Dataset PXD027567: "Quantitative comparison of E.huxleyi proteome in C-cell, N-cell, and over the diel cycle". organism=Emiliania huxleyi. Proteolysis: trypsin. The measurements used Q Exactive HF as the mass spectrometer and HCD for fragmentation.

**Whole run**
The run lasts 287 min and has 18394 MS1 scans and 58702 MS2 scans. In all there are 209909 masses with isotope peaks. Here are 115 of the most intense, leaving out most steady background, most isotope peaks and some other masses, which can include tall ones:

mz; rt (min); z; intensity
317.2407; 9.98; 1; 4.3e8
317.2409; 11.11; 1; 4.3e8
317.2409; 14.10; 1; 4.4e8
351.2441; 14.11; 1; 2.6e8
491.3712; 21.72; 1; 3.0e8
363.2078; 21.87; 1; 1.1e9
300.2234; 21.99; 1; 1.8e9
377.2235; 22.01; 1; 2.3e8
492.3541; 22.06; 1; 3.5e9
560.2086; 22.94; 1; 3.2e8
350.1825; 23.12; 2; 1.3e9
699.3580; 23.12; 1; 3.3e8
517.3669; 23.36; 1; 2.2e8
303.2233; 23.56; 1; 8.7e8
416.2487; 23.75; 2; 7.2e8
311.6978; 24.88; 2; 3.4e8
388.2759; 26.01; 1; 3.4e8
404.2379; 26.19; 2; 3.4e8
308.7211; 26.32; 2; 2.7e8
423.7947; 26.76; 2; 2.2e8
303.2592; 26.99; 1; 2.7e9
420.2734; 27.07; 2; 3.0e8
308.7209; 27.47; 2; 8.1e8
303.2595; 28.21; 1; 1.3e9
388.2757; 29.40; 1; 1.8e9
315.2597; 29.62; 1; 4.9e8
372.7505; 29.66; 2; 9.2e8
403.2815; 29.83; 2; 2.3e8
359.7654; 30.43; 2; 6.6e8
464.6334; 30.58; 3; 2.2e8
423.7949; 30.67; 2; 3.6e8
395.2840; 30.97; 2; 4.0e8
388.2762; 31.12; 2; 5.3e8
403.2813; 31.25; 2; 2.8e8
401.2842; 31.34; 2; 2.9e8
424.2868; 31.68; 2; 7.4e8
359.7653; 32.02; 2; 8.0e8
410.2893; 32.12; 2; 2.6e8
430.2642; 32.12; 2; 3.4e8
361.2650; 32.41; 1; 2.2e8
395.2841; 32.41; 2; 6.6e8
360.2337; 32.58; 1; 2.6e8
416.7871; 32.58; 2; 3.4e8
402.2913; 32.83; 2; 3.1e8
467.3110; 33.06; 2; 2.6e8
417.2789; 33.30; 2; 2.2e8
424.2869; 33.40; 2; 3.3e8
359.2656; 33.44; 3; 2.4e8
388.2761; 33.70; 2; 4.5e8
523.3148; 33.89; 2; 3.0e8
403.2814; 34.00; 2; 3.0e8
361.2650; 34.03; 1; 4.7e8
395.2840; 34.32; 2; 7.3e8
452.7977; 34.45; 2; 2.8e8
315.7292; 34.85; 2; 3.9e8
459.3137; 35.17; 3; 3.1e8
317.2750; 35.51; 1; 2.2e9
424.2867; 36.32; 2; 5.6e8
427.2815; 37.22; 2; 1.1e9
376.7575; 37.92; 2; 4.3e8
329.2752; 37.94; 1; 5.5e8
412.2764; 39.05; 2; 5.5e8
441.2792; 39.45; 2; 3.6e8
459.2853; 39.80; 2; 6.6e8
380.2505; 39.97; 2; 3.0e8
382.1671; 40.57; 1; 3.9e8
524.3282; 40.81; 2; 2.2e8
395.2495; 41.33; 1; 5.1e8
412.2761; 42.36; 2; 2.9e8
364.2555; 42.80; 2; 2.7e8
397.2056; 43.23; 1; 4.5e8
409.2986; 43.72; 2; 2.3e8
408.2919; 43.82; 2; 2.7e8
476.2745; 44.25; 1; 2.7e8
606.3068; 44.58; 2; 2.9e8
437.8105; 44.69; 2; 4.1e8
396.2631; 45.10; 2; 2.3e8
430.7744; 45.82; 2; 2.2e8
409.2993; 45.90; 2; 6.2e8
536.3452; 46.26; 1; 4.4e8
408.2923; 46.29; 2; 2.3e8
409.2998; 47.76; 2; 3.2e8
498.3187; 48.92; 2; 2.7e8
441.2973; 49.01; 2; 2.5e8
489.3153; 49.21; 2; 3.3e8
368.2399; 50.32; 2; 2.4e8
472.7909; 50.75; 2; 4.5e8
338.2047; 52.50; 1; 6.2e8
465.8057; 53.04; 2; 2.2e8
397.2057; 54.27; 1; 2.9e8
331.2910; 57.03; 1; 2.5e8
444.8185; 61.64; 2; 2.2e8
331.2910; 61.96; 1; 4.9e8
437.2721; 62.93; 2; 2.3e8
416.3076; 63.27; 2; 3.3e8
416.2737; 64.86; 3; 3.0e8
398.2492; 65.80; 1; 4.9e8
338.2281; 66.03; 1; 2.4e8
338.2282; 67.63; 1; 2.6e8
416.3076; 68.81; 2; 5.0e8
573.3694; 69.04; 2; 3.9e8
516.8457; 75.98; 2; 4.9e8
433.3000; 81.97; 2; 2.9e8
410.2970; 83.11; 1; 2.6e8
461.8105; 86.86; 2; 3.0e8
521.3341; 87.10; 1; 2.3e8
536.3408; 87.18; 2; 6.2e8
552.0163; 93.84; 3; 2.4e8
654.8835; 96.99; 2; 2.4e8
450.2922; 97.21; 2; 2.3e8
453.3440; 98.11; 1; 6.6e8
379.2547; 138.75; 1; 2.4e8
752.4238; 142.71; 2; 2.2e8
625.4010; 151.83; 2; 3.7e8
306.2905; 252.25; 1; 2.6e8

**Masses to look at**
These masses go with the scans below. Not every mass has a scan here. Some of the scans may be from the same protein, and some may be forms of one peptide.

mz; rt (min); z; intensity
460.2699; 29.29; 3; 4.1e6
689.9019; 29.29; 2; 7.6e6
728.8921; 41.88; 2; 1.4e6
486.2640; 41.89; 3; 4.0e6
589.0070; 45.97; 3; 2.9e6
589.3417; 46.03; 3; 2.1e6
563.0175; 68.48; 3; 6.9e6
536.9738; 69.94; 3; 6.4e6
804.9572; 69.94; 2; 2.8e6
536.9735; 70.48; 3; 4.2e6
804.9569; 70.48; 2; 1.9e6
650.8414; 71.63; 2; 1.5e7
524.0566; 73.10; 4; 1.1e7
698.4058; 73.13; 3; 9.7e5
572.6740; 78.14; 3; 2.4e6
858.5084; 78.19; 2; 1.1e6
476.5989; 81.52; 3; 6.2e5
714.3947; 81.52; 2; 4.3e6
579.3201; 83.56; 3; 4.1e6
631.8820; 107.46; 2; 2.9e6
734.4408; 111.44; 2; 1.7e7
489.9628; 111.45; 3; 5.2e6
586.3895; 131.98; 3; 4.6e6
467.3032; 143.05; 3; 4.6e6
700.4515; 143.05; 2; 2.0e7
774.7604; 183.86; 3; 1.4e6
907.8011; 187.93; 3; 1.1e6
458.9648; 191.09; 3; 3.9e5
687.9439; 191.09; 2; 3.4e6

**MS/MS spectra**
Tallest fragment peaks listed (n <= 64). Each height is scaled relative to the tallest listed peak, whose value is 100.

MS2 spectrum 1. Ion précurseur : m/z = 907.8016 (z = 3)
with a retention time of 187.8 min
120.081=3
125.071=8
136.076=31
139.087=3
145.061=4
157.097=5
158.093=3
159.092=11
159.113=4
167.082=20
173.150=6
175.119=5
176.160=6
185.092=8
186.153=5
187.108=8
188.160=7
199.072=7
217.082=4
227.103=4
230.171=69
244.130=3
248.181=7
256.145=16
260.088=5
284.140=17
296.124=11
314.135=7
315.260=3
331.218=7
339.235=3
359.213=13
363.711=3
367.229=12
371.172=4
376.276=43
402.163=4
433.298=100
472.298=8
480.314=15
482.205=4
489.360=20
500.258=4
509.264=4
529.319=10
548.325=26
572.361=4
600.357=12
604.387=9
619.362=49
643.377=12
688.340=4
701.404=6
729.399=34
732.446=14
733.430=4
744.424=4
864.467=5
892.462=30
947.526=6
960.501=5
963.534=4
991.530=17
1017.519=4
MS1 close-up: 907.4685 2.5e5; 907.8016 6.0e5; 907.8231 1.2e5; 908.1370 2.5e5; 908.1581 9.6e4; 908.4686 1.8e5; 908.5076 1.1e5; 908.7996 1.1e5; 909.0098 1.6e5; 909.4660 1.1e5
Plausible peptides:
  (+229.16)-ELGAEYVPSEPWSENAIADGK(+229.16) selected as M+1, confident, 99%
Assignments:
  136.076 imm Y
  157.097 PS-CO internal
  159.092 imm W
  167.082 PS-H2O internal
  185.092 PS internal
  199.072 SE-H2O internal
  217.082 SE internal
  227.103 EP internal
  230.171 whole tag
  256.145 PW-CO internal
  284.140 PW internal
  296.124 PSE-H2O internal
  314.135 PSE internal
  331.218 a1
  359.213 b1
  371.172 PWS internal
  376.276 y1
  402.163 SENA internal
  433.298 y2
  472.298 b2
  529.319 b3
  548.325 y3
  572.361 a4
  600.357 b4
  619.362 y4
  701.404 a5
  729.399 b5
  732.446 y5
  864.467 a6
  892.462 b6
  963.534 a7
  991.530 b7

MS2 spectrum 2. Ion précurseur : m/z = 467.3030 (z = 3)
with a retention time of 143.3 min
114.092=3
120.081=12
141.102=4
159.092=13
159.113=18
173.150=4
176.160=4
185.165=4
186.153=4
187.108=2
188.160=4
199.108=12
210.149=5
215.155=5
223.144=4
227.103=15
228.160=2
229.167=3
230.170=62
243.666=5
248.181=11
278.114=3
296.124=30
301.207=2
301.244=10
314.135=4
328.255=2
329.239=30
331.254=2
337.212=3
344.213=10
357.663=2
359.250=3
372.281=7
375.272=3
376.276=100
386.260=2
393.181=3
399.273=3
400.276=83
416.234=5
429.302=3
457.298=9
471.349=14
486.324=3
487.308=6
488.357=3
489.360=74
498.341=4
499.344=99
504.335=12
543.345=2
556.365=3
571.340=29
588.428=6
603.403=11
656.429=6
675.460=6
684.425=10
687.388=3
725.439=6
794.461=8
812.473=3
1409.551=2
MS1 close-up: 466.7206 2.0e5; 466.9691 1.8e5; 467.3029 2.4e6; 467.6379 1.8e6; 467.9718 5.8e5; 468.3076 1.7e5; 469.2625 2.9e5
Plausible peptides:
  (+229.16)-VAVPESVLK(+229.16), confident, 99%
Assignments:
  159.113 SV-CO internal
  187.108 SV internal
  199.108 PE-CO internal
  227.103 PE internal
  230.170 whole tag
  296.124 PES-H2O internal
  301.244 a1
  314.135 PES internal
  329.239 b1
  359.250 y1-NH3
  372.281 a2
  376.276 y1
  400.276 b2
  471.349 a3
  489.360 y2
  499.344 b3
  588.428 y3
  675.460 y4
  725.439 b5
  794.461 b6-H2O
  812.473 b6

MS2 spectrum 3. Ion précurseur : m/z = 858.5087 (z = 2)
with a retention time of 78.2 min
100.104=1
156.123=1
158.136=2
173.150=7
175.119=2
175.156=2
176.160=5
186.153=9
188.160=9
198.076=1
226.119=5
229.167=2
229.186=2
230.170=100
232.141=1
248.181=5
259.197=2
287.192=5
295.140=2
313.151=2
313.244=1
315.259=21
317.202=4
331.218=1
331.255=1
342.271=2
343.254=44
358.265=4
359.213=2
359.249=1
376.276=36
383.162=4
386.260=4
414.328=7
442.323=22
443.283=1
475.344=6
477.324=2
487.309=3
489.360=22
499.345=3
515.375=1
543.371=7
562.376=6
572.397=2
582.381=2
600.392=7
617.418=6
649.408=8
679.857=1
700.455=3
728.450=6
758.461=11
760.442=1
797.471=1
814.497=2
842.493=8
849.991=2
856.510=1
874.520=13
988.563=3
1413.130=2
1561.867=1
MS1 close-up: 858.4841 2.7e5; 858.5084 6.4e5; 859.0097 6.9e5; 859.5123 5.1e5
Plausible peptides:
  (+229.16)-LVTGQNPQSSVK(+229.16), confident, 99%
Assignments:
  226.119 PQ internal
  230.170 whole tag
  295.140 PQS-H2O internal
  313.151 PQS internal
  315.259 a1
  343.254 b1
  358.265 y1-H2O
  359.249 y1-NH3
  376.276 y1
  414.328 a2
  442.323 b2
  475.344 y2
  515.375 a3
  543.371 b3
  562.376 y3
  572.397 a4
  582.381 b4-H2O
  600.392 b4
  649.408 y4
  700.455 a5
  728.450 b5
  760.442 y5-NH3
  814.497 a6
  842.493 b6
  849.991 precursor-NH3 2+
  856.510 y6-H2O
  874.520 y6
  988.563 y7

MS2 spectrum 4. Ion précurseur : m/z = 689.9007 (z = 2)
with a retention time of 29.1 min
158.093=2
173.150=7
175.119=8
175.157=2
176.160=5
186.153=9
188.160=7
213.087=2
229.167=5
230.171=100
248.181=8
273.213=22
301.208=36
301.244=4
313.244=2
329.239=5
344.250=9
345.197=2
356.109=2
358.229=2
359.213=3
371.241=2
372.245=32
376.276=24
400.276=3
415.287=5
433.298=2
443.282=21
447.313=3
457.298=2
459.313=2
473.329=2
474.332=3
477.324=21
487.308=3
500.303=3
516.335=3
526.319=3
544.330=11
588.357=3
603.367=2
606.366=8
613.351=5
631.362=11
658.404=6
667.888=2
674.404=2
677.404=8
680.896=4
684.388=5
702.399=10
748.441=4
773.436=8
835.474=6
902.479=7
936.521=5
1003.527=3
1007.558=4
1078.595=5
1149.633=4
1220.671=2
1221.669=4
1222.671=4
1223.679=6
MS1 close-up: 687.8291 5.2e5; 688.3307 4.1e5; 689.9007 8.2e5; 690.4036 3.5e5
Plausible peptides:
  (+229.16)-AAATSAAETK(+229.16), confident, 99%
Assignments:
  230.171 whole tag
  273.213 a1
  301.208 b1
  344.250 a2
  372.245 b2
  376.276 y1
  415.287 a3
  443.282 b3
  459.313 y2-H2O
  477.324 y2
  516.335 a4
  526.319 b4-H2O
  544.330 b4
  588.357 y3-H2O
  603.367 a5
  606.366 y3
  613.351 b5-H2O
  631.362 b5
  674.404 a6
  677.404 y4
  680.896 precursor-H2O 2+
  684.388 b6-H2O
  702.399 b6
  748.441 y5
  773.436 b7
  835.474 y6
  902.479 b8
  936.521 y7
  1003.527 b9
  1007.558 y8
  1078.595 y9

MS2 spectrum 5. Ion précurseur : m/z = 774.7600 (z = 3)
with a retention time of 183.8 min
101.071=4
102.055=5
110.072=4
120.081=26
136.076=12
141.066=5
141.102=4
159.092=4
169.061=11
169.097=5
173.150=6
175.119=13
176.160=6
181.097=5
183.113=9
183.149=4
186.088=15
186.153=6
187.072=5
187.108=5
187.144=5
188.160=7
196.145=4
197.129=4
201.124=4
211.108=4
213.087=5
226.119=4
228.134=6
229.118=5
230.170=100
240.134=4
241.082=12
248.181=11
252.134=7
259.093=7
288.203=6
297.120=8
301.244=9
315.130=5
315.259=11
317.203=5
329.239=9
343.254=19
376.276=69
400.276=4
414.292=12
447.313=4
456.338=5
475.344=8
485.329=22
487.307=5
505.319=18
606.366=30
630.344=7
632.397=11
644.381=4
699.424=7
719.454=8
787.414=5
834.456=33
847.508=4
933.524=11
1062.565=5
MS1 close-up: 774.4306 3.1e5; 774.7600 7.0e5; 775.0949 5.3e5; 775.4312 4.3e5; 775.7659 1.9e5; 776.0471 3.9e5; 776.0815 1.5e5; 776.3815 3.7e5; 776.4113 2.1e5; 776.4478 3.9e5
Plausible peptides:
  (+229.16)-IAAFSDVEEGQVQLTEK(+229.16), confident, 99%
Assignments:
  101.071 imm Q
  102.055 imm E
  120.081 imm F
  169.061 EG-H2O internal
  186.088 GQ internal
  187.072 EG internal
  201.124 VE-CO internal
  211.108 VE-H2O internal
  228.134 QV internal
  229.118 VE internal
  230.170 whole tag
  241.082 EE-H2O internal
  259.093 EE internal
  297.120 EGQ-H2O internal
  315.130 EGQ internal
  315.259 a1
  343.254 b1
  376.276 y1
  414.292 b2
  485.329 b3
  487.307 y2-H2O
  505.319 y2
  606.366 y3
  632.397 b4
  719.454 y4
  834.456 b6
  847.508 y5
  933.524 b7
  1062.565 b8

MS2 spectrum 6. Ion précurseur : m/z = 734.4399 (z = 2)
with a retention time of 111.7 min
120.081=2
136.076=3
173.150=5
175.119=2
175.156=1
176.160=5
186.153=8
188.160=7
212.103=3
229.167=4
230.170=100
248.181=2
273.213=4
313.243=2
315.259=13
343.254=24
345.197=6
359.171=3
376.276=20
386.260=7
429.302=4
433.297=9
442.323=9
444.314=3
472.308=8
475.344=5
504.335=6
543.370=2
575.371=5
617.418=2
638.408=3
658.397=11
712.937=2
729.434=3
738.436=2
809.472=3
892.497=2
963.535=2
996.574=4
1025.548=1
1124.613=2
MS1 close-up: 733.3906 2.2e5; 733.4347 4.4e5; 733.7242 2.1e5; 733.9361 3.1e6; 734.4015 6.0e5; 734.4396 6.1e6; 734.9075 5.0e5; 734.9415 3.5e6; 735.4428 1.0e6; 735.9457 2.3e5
Plausible peptides:
  (+229.16)-LVTDAYAAGK(+229.16) selected as M+1, confident, 99%
Assignments:
  136.076 imm Y
  230.170 whole tag
  315.259 a1
  343.254 b1
  376.276 y1
  433.297 y2
  442.323 b2
  504.335 y3
  543.370 b3
  575.371 y4
  658.397 b4
  729.434 b5
  738.436 y5
  809.472 y6
  892.497 b6
  963.535 b7
  1025.548 y8
  1124.613 y9

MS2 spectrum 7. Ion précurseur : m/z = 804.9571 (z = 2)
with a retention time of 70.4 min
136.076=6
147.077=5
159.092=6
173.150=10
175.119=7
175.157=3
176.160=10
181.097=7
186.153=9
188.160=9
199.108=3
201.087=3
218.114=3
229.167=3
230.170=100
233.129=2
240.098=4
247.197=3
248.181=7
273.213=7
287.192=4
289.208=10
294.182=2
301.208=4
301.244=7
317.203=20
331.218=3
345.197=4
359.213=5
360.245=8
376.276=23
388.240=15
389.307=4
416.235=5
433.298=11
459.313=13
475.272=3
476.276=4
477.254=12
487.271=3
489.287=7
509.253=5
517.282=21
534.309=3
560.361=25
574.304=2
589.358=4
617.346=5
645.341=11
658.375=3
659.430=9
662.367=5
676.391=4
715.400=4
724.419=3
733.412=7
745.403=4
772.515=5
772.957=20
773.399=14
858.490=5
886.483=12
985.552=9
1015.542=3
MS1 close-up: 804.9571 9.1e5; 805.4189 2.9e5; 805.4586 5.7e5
Plausible peptides:
  (+229.16)-SAEQQLVTM(+15.99)K(+229.16), confident, 99%
Assignments:
  230.170 whole tag
  289.208 a1
  317.203 b1
  360.245 a2
  376.276 y1
  388.240 b2
  459.313 y2-CH4SO
  489.287 a3
  517.282 b3
  560.361 y3-CH4SO
  617.346 a4
  645.341 b4
  659.430 y4-CH4SO
  745.403 a5
  772.515 y5-CH4SO
  772.957 precursor-CH4SO 2+
  773.399 b5
  858.490 a6
  886.483 b6
  985.552 b7

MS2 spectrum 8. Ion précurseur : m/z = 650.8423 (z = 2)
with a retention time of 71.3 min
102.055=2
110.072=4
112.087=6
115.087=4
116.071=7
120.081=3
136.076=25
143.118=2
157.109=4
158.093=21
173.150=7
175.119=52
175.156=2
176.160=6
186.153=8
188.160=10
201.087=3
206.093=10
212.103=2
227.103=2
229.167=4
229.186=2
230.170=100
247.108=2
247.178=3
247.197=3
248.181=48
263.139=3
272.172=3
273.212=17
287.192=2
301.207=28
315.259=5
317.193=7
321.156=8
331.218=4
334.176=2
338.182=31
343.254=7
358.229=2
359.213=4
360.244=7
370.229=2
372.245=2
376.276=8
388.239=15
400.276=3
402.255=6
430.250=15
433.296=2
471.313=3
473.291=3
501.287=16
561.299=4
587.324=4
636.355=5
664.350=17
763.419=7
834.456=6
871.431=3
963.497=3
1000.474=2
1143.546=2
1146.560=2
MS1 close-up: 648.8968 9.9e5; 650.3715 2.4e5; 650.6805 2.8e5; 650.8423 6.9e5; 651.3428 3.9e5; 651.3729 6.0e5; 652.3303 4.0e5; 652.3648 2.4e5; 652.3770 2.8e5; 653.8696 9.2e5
Plausible peptides:
  (+229.16)-AEAYVAEYR, confident, 99%
Assignments:
  102.055 imm E
  112.087 imm R-NH3
  136.076 imm Y
  157.109 y1-H2O
  158.093 y1-NH3
  175.119 y1
  201.087 EA internal
  230.170 whole tag
  263.139 YV internal
  273.212 a1
  301.207 b1
  321.156 y2-NH3
  334.176 AYV internal
  338.182 y2
  402.255 a2
  430.250 b2
  473.291 a3
  501.287 b3
  636.355 a4
  664.350 b4
  763.419 b5
  834.456 b6
  871.431 y7
  963.497 b7
  1000.474 y8

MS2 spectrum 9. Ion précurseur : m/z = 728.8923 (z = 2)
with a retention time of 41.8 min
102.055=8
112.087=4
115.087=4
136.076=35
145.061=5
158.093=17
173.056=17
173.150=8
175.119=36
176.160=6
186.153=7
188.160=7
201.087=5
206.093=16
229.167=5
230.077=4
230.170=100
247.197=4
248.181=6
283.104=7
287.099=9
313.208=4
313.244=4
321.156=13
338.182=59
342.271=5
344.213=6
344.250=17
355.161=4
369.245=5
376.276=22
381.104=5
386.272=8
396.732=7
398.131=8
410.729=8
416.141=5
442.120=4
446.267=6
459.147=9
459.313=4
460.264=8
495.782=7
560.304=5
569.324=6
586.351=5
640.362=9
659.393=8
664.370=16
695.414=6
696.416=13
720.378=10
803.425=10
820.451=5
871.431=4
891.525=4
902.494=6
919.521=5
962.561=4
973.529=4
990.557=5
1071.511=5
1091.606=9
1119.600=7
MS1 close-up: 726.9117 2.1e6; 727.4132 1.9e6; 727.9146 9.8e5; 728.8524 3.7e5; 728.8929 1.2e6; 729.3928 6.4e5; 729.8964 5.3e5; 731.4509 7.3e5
Relative to scan 8, this peptide measures about 156.10 Da heavier. Shared peaks include that scan's y1, y2 and y7. Shifted by that mass: scan 8's b2 to 586.351 (b3 here), b4 to 820.451 (b5 here), b5 to 919.521 (b6 here), b6 to 990.557 (b7 here), b7 to 1119.600 (b8 here).
Plausible peptides:
  (+229.16)-RAEAYVAEYR, confident, 99%
Assignments:
  102.055 imm E
  112.087 imm R-NH3
  136.076 imm Y
  158.093 y1-NH3
  175.119 y1
  201.087 AE internal
  230.170 whole tag
  321.156 y2-NH3
  338.182 y2
  386.272 b1
  410.729 b5 2+
  460.264 b6 2+
  495.782 b7 2+
  560.304 b8 2+
  569.324 b3-NH3
  586.351 b3
  640.362 b4-NH3
  720.378 precursor-NH3 2+
  803.425 b5-NH3
  820.451 b5
  871.431 y7
  891.525 a6
  902.494 b6-NH3
  919.521 b6
  962.561 a7
  973.529 b7-NH3
  990.557 b7
  1071.511 y9
  1091.606 a8
  1119.600 b8

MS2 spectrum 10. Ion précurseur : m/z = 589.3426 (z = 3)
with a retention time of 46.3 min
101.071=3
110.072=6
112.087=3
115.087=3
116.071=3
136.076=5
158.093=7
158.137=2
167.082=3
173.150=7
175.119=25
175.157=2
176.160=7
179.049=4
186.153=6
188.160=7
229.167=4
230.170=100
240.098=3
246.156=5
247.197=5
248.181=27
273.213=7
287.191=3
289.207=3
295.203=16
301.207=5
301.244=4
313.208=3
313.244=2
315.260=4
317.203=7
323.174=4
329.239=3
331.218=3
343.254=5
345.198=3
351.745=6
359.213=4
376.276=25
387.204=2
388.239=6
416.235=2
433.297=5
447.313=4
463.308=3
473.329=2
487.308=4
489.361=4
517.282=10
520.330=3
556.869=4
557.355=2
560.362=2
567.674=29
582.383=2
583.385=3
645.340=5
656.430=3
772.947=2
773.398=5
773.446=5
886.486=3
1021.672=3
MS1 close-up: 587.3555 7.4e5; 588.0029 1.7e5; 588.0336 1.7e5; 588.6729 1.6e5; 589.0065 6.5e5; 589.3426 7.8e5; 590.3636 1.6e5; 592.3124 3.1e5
Plausible peptides:
  (+229.16)-SAEQQLVTM(+15.99)K(+229.16)R selected as M+1, confident, 99%
Assignments:
  101.071 imm Q
  112.087 imm R-NH3
  158.093 y1-NH3
  175.119 y1
  230.170 whole tag
  289.207 a1
  317.203 b1
  388.239 b2
  517.282 b3
  567.674 precursor-CH4SO 3+
  645.340 b4
  773.398 b5
  886.486 b6

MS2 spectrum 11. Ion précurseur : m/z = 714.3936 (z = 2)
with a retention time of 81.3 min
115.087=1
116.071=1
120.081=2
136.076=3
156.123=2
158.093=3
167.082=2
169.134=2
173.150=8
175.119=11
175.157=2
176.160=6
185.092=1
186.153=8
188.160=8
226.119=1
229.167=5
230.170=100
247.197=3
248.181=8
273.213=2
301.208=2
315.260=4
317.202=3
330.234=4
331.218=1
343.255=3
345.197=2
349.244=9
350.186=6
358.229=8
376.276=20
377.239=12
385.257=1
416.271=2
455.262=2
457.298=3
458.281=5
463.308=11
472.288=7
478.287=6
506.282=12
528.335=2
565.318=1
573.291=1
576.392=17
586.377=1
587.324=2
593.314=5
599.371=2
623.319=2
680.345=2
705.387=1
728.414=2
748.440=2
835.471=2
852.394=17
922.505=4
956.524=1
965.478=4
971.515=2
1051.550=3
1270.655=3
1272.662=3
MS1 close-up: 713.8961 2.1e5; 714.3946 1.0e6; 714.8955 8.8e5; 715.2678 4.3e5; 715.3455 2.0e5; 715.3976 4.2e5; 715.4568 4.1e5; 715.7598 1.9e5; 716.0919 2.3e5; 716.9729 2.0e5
Plausible peptides:
  (+229.16)-FESSGDISK(+229.16), confident, 99%
Assignments:
  120.081 imm F
  230.170 whole tag
  349.244 a1
  376.276 y1
  377.239 b1
  463.308 y2
  478.287 a2
  506.282 b2
  565.318 a3
  576.392 y3
  593.314 b3
  680.345 b4
  705.387 precursor-H2O 2+
  748.440 y5
  835.471 y6
  852.394 b6
  922.505 y7
  965.478 b7
  1051.550 y8

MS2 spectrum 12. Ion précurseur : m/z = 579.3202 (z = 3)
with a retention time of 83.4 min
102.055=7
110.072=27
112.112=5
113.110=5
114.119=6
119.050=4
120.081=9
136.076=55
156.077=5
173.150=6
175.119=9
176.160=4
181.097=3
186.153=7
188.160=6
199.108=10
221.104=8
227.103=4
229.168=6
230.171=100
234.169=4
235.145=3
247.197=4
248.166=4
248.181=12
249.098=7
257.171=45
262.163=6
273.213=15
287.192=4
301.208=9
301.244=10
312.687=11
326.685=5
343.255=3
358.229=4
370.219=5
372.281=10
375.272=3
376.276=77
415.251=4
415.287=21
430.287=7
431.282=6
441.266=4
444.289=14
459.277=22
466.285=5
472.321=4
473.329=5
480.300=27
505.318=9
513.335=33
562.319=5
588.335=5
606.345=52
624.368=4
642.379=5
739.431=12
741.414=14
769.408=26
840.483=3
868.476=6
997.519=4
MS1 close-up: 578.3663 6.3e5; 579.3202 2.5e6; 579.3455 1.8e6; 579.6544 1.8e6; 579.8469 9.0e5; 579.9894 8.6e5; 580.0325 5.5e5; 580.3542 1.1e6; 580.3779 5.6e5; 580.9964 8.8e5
Plausible peptides:
  (+229.16)-AGTFYVEPEHK(+229.16), confident, 99%
Assignments:
  102.055 imm E
  110.072 imm H
  120.081 imm F
  136.076 imm Y
  199.108 EP-CO internal
  227.103 EP internal
  230.171 whole tag
  257.171 y2 2+
  273.213 a1
  301.208 b1
  312.687 y3-H2O 2+
  358.229 b2
  370.219 y4 2+
  376.276 y1
  431.282 a3
  441.266 b3-H2O
  459.277 b3
  513.335 y2
  588.335 b4-H2O
  606.345 b4
  624.368 y3-H2O
  642.379 y3
  739.431 y4
  741.414 a5
  769.408 b5
  840.483 a6
  868.476 b6
  997.519 b7

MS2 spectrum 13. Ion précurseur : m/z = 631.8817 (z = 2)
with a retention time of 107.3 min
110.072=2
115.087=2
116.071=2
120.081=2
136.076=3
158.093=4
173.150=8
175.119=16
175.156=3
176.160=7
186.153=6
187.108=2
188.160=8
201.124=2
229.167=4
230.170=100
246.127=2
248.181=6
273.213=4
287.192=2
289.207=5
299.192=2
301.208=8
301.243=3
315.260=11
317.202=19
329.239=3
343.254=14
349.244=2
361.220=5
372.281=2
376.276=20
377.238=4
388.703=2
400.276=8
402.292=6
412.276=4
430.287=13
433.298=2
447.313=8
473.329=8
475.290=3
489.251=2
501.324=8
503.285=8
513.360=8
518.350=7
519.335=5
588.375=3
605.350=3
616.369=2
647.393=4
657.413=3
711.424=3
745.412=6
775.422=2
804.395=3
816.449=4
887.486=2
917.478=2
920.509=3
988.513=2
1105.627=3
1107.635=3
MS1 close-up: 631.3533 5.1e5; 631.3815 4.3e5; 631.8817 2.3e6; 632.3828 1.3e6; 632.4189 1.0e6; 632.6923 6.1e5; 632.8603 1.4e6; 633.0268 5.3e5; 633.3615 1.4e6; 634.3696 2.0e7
Plausible peptides:
  (+229.16)-LC(+57.02)LEAAK(+229.16), confident, 99%
Assignments:
  230.170 whole tag
  315.260 a1
  343.254 b1
  376.276 y1
  430.287 y2-NH3
  447.313 y2
  475.290 a2
  501.324 y3-NH3
  503.285 b2
  518.350 y3
  588.375 a3
  616.369 b3
  647.393 y4
  745.412 b4
  816.449 b5
  887.486 b6
  920.509 y6

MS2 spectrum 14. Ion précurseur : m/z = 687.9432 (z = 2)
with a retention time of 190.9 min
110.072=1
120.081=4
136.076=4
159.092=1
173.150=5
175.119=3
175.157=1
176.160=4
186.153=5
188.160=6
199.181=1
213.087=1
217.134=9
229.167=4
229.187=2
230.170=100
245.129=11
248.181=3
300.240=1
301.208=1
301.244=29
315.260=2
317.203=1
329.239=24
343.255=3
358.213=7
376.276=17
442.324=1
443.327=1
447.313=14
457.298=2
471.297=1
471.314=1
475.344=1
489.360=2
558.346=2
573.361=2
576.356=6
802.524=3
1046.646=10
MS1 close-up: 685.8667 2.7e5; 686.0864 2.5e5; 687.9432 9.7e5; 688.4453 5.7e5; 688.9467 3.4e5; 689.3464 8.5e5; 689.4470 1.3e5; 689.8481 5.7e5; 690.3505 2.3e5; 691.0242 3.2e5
Plausible peptides:
  (+229.16)-VPFLLEAK(+229.16), confident, 98%
Assignments:
  120.081 imm F
  230.170 whole tag
  301.244 a1
  329.239 b1
  358.213 PFL internal
  376.276 y1
  447.313 y2
  471.297 PFLL internal
  558.346 y3-H2O
  573.361 b3
  576.356 y3
  802.524 y5
  1046.646 y7

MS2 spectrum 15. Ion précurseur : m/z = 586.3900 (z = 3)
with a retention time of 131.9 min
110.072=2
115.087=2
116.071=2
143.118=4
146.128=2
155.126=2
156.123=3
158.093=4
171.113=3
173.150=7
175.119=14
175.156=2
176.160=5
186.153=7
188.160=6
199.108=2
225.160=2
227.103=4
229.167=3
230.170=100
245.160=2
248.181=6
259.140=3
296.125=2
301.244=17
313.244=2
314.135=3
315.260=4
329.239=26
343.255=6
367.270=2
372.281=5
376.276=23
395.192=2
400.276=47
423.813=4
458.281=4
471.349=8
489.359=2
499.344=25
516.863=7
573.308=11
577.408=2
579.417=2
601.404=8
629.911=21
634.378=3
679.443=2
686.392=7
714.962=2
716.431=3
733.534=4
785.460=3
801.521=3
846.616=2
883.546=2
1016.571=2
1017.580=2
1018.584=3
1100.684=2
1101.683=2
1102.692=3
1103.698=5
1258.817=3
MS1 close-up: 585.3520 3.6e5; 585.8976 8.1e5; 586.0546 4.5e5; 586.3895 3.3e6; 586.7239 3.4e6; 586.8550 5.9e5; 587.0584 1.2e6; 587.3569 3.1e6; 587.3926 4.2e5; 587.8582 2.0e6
Compared with scan 2, the neutral mass is about 357.26 Da heavier. Recurring here: that scan's b1, b2, b3 and y1. Moved by the same mass: that scan's y2 to 846.616 (y3 here).
Plausible peptides:
  (+229.16)-VAVPESVLK(+229.16)K(+229.16), confident, 99%
Assignments:
  143.118 AV-CO internal
  171.113 AV internal
  199.108 PE-CO internal
  227.103 PE internal
  230.170 whole tag
  296.125 PES-H2O internal
  301.244 a1
  314.135 PES internal
  329.239 b1
  367.270 y2 2+
  372.281 a2
  376.276 y1
  400.276 b2
  423.813 y3 2+
  471.349 a3
  499.344 b3
  516.863 y5 2+
  629.911 y7 2+
  679.443 y8 2+
  714.962 y9 2+
  733.534 y2
  846.616 y3
  883.546 PESVLK(+229.16) internal
  1258.817 y7

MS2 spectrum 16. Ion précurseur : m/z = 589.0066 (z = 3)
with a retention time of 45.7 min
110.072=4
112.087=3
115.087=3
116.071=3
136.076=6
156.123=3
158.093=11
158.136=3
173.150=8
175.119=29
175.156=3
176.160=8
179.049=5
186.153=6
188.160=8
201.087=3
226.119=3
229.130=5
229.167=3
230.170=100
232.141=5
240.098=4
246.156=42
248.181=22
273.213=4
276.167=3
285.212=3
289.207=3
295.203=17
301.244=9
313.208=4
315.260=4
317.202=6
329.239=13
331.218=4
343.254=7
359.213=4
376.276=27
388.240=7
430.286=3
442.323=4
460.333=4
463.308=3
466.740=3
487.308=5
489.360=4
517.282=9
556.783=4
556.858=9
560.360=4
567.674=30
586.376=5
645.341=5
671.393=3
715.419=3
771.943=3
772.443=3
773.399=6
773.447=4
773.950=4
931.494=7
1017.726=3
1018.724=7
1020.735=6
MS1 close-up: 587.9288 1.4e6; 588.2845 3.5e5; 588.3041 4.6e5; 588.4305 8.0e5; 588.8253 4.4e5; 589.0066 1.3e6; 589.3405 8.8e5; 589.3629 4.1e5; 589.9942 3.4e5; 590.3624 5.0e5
Against scan 7, the neutral mass is about 156.10 Da heavier. Shared peaks include scan 7's b1, b2, b3, b4 and b5.
Plausible peptides:
  (+229.16)-SAEQQLVTM(+15.99)K(+229.16)R, leaning, 65%
  anything else, doubtful, 35%
Assignments:
  112.087 imm R-NH3
  158.093 y1-NH3
  175.119 y1
  230.170 whole tag
  289.207 a1
  317.202 b1
  388.240 b2
  517.282 b3
  567.674 precursor-CH4SO 3+
  645.341 b4
  773.399 b5

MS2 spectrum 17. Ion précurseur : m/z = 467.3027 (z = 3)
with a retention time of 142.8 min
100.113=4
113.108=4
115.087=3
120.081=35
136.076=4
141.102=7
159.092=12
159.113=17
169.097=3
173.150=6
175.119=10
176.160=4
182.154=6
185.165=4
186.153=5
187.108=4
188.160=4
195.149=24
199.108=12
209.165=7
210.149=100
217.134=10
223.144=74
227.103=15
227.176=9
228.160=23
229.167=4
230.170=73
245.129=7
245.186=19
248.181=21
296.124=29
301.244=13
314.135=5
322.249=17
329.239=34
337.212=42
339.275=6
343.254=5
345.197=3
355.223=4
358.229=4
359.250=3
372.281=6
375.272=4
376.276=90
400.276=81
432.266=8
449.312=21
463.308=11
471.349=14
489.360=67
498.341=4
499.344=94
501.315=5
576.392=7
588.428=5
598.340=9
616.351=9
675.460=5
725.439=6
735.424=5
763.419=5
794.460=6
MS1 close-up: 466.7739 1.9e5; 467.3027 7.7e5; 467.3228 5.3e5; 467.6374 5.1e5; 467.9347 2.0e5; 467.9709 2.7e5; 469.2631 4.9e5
Same precursor as scan 2. The peaks in common include scan 2's b1, b2, b3, b5, y1, y2, y3 and y4.
Plausible peptides:
  (+229.16)-VAVPESVLK(+229.16), confident, 99%
Assignments:
  230.170 whole tag
  245.186 y2 2+
  296.124 PES-H2O internal
  301.244 a1
  314.135 PES internal
  329.239 b1
  359.250 y1-NH3
  372.281 a2
  376.276 y1
  400.276 b2
  471.349 a3
  489.360 y2
  499.344 b3
  588.428 y3
  675.460 y4
  725.439 b5
  794.460 b6-H2O

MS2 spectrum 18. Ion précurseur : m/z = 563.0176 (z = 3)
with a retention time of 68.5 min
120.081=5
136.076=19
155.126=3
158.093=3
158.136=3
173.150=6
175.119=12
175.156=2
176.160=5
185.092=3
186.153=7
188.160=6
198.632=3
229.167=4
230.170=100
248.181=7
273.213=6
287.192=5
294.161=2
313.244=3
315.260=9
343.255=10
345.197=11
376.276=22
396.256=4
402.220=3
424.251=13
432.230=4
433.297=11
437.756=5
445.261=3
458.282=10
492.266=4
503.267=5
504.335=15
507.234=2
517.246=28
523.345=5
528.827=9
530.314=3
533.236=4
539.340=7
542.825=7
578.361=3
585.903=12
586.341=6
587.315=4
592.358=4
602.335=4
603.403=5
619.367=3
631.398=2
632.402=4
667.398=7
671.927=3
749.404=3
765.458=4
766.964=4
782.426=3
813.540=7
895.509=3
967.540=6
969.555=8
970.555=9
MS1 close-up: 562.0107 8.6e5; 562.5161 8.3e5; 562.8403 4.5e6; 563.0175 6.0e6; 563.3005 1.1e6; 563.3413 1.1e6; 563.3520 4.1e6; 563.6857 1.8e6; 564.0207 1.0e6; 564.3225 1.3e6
Plausible peptides:
  (+229.16)-DGDK(+229.16)PLVAGK(+229.16), confident, 99%
Assignments:
  230.170 whole tag
  345.197 b1
  376.276 y1
  402.220 b2
  433.297 y2
  437.756 b4 2+
  504.335 y3
  517.246 b3
  530.314 GDK(+229.16) internal
  542.825 b6 2+
  585.903 y7 2+
  592.358 b7 2+
  603.403 y4
  619.367 b8-NH3 2+
  671.927 y9 2+
  813.540 y6

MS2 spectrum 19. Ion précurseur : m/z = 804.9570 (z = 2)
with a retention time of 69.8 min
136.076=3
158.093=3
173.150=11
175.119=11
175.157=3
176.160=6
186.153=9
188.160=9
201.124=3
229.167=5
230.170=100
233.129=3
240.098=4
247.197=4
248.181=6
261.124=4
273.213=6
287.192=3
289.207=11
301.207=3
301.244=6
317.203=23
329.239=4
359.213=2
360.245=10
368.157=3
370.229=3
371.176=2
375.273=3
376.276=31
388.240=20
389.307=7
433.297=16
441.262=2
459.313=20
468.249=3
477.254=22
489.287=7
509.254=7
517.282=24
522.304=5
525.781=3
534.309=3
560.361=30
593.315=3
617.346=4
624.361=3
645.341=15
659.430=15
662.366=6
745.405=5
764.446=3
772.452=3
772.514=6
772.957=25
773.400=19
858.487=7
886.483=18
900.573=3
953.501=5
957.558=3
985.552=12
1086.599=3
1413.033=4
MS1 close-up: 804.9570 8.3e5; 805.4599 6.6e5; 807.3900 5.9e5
The same precursor as scan 7. The peaks in common include scan 7's b1, b2, b3, b4, b5, b6, b7 and y1.
Plausible peptides:
  (+229.16)-SAEQQLVTM(+15.99)K(+229.16), confident, 99%
Assignments:
  230.170 whole tag
  289.207 a1
  317.203 b1
  360.245 a2
  370.229 b2-H2O
  376.276 y1
  388.240 b2
  459.313 y2-CH4SO
  489.287 a3
  517.282 b3
  560.361 y3-CH4SO
  617.346 a4
  624.361 y3
  645.341 b4
  659.430 y4-CH4SO
  745.405 a5
  772.514 y5-CH4SO
  772.957 precursor-CH4SO 2+
  773.400 b5
  858.487 a6
  886.483 b6
  900.573 y6-CH4SO
  957.558 a7
  985.552 b7
  1086.599 b8

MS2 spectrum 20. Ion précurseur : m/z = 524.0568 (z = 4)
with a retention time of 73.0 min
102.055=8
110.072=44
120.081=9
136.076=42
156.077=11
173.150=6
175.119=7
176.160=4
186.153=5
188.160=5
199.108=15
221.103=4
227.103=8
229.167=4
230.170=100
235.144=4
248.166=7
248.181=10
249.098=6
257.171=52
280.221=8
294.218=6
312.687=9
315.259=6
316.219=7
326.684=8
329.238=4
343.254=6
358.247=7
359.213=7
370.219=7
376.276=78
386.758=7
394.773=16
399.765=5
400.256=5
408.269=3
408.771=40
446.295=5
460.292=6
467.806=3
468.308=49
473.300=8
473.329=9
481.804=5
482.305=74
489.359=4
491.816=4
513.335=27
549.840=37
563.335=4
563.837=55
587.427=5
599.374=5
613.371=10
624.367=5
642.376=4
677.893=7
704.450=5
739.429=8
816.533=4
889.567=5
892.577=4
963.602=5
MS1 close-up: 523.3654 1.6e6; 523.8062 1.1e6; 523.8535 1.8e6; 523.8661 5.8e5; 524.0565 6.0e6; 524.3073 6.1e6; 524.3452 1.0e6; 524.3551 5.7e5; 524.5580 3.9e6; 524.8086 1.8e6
Compared with scan 12, this peptide measures about 357.26 Da heavier. Recurring here: scan 12's y1, y2, y2 2+, y3, y4 and y4 2+. Shifted by that mass: scan 12's b3 to 816.533 (b4 here), b4 to 963.602 (b5 here).
Plausible peptides:
  (+229.16)-K(+229.16)AGTFYVEPEHK(+229.16), confident, 99%
Assignments:
  102.055 imm E
  110.072 imm H
  120.081 imm F
  136.076 imm Y
  199.108 EP-CO internal
  227.103 EP internal
  230.170 whole tag
  257.171 y2 2+
  294.218 b1 2+
  312.687 y3-H2O 2+
  358.247 b3 2+
  370.219 y4 2+
  376.276 y1
  399.765 b4-H2O 2+
  400.256 b4-NH3 2+
  408.771 b4 2+
  473.300 b5-H2O 2+
  482.305 b5 2+
  513.335 y2
  563.837 b6 2+
  587.427 b1
  613.371 b7 2+
  624.367 y3-H2O
  642.376 y3
  677.893 b8 2+
  739.429 y4
  816.533 b4
  963.602 b5

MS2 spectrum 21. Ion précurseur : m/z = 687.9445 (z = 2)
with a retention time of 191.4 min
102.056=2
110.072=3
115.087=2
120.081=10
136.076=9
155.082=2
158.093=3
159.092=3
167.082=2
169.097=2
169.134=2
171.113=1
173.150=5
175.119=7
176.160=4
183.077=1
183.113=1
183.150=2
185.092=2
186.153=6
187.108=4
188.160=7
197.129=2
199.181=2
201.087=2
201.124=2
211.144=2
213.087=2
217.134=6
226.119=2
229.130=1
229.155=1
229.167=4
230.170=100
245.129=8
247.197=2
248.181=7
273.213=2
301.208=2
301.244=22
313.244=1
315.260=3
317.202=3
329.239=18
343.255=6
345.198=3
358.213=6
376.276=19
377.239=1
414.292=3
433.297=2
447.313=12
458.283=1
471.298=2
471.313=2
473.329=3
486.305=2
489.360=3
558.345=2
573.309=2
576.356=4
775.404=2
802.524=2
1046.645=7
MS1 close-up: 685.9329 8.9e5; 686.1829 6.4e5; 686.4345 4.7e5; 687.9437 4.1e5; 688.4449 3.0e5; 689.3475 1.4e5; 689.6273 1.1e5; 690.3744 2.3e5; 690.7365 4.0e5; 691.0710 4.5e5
The same precursor as scan 14. Recurring here: that scan's b1, y1, y2, y3, y5 and y7.
Plausible peptides:
  (+229.16)-VPFLLEAK(+229.16), confident, 98%
Assignments:
  102.056 imm E
  120.081 imm F
  230.170 whole tag
  301.244 a1
  329.239 b1
  358.213 PFL internal
  376.276 y1
  447.313 y2
  471.298 PFLL internal
  558.345 y3-H2O
  576.356 y3
  802.524 y5
  1046.645 y7

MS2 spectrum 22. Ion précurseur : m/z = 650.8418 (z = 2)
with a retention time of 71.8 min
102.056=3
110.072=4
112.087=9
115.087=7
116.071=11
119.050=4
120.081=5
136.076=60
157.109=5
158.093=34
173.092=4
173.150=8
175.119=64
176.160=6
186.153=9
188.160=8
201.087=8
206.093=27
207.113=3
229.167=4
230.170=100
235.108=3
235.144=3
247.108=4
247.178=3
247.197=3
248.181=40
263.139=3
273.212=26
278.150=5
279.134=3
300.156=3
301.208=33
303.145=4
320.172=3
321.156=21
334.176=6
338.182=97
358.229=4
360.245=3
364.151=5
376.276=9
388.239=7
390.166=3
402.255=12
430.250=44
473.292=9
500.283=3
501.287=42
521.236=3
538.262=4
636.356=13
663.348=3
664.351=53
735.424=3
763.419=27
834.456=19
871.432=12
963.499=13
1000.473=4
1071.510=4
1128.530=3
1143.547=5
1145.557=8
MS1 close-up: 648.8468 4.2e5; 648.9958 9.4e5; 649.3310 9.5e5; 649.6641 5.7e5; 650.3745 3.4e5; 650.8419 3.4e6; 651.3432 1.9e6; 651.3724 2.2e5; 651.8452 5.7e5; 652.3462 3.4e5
The same precursor as scan 8. Shared peaks include scan 8's b4, b5, b6, b7, y1, y2, y7 and y8.
Plausible peptides:
  (+229.16)-AEAYVAEYR, confident, 99%
Assignments:
  102.056 imm E
  112.087 imm R-NH3
  136.076 imm Y
  157.109 y1-H2O
  158.093 y1-NH3
  173.092 EA-CO internal
  175.119 y1
  201.087 EA internal
  207.113 AY-CO internal
  230.170 whole tag
  235.108 AY internal
  235.144 YV-CO internal
  263.139 YV internal
  273.212 a1
  300.156 VAE internal
  301.208 b1
  320.172 y2-H2O
  321.156 y2-NH3
  334.176 AYV internal
  338.182 y2
  364.151 EAY internal
  402.255 a2
  430.250 b2
  473.292 a3
  501.287 b3
  521.236 y4-NH3
  538.262 y4
  636.356 a4
  664.351 b4
  735.424 a5
  763.419 b5
  834.456 b6
  871.432 y7
  963.499 b7
  1000.473 y8

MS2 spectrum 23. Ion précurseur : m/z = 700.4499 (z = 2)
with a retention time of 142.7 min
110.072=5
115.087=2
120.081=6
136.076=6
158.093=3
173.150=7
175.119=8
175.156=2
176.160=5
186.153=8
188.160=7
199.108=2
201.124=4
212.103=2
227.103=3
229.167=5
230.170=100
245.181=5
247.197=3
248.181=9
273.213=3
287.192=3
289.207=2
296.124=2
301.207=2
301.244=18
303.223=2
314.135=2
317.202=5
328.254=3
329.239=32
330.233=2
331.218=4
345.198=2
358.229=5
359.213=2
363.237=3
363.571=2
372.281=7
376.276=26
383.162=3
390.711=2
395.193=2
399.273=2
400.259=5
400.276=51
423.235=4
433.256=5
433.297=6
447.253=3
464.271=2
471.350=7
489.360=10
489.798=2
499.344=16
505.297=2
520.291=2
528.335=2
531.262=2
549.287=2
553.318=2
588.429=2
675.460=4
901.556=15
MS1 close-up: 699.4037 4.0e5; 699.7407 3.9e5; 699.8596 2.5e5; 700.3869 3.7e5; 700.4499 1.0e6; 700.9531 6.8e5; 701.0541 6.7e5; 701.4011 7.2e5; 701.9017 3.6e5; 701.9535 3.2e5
The same neutral mass as scan 17, at another charge and at about the same time. Shared peaks include scan 17's b1, b2, b3, y1, y2, y3 and y4.
Plausible peptides:
  (+229.16)-VAVPESVLK(+229.16), confident, 99%
Assignments:
  199.108 PE-CO internal
  227.103 PE internal
  230.170 whole tag
  296.124 PES-H2O internal
  301.244 a1
  314.135 PES internal
  329.239 b1
  372.281 a2
  376.276 y1
  400.276 b2
  471.350 a3
  489.360 y2
  499.344 b3
  588.429 y3
  675.460 y4
  901.556 y6

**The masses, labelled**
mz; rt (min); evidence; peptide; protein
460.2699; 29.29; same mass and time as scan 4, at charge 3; (+229.16)-AAATSAAETK(+229.16); 60S ribosomal protein L7 (R1BP93)
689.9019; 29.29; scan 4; (+229.16)-AAATSAAETK(+229.16); 60S ribosomal protein L7 (R1BP93)
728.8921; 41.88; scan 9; (+229.16)-RAEAYVAEYR; 60S ribosomal protein L7 (R1BP93)
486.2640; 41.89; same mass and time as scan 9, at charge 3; (+229.16)-RAEAYVAEYR; 60S ribosomal protein L7 (R1BP93)
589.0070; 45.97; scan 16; (+229.16)-SAEQQLVTM(+15.99)K(+229.16)R (uncertain); 60S ribosomal protein L7 (R1BP93), if the peptide is right
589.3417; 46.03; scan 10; (+229.16)-SAEQQLVTM(+15.99)K(+229.16)R selected as M+1; 60S ribosomal protein L7 (R1BP93)
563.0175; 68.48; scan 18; (+229.16)-DGDK(+229.16)PLVAGK(+229.16); DJ-1/PfpI domain-containing protein (R1EJ29)
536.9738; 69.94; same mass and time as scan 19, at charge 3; (+229.16)-SAEQQLVTM(+15.99)K(+229.16); 60S ribosomal protein L7 (R1BP93)
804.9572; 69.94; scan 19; (+229.16)-SAEQQLVTM(+15.99)K(+229.16); 60S ribosomal protein L7 (R1BP93)
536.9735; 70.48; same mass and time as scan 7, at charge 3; (+229.16)-SAEQQLVTM(+15.99)K(+229.16); 60S ribosomal protein L7 (R1BP93)
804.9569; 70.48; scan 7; (+229.16)-SAEQQLVTM(+15.99)K(+229.16); 60S ribosomal protein L7 (R1BP93)
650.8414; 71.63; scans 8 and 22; (+229.16)-AEAYVAEYR; 60S ribosomal protein L7 (R1BP93)
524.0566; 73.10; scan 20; (+229.16)-K(+229.16)AGTFYVEPEHK(+229.16); 60S ribosomal protein L7 (R1BP93)
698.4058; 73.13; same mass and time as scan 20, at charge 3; (+229.16)-K(+229.16)AGTFYVEPEHK(+229.16); 60S ribosomal protein L7 (R1BP93)
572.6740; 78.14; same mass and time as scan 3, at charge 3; (+229.16)-LVTGQNPQSSVK(+229.16); DJ-1/PfpI domain-containing protein (R1EJ29)
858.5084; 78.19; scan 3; (+229.16)-LVTGQNPQSSVK(+229.16); DJ-1/PfpI domain-containing protein (R1EJ29)
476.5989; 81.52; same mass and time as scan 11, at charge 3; (+229.16)-FESSGDISK(+229.16); DJ-1/PfpI domain-containing protein (R1EJ29)
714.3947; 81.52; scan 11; (+229.16)-FESSGDISK(+229.16); DJ-1/PfpI domain-containing protein (R1EJ29)
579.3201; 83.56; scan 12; (+229.16)-AGTFYVEPEHK(+229.16); 60S ribosomal protein L7 (R1BP93)
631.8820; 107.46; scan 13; (+229.16)-LC(+57.02)LEAAK(+229.16); DJ-1/PfpI domain-containing protein (R1EJ29)
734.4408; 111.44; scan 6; (+229.16)-LVTDAYAAGK(+229.16) selected as M+1; DJ-1/PfpI domain-containing protein (R1EJ29)
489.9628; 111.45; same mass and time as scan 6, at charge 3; (+229.16)-LVTDAYAAGK(+229.16) selected as M+1; DJ-1/PfpI domain-containing protein (R1EJ29)
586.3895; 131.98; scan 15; (+229.16)-VAVPESVLK(+229.16)K(+229.16); 60S ribosomal protein L7 (R1BP93)
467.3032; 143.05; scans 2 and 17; (+229.16)-VAVPESVLK(+229.16); 60S ribosomal protein L7 (R1BP93)
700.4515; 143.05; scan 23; (+229.16)-VAVPESVLK(+229.16); 60S ribosomal protein L7 (R1BP93)
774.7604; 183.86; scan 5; (+229.16)-IAAFSDVEEGQVQLTEK(+229.16); DJ-1/PfpI domain-containing protein (R1EJ29)
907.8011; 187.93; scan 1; (+229.16)-ELGAEYVPSEPWSENAIADGK(+229.16) selected as M+1; DJ-1/PfpI domain-containing protein (R1EJ29)
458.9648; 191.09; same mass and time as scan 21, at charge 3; (+229.16)-VPFLLEAK(+229.16); DJ-1/PfpI domain-containing protein (R1EJ29)
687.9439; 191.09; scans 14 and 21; (+229.16)-VPFLLEAK(+229.16); DJ-1/PfpI domain-containing protein (R1EJ29)

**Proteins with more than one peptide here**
- Scans 1, 3, 5, 6, 11, 13, 14, 18 and 21: 8 peptides of DJ-1/PfpI domain-containing protein (EMIHUDRAFT_439085, R1EJ29). These scans cover residues 68-76, 114-123, 140-149, 151-175, 178-210 and 214-220 of its 220 residues.
- Scans 2, 4, 7, 8, 9, 10, 12, 15, 17, 19, 20, 22 and 23: 9 peptides of 60S ribosomal protein L7 (EMIHUDRAFT_433254, R1BP93). These scans cover residues 2-11, 23-32, 43-63 and 67-78 of its 241 residues. Scan 16 may belong here too.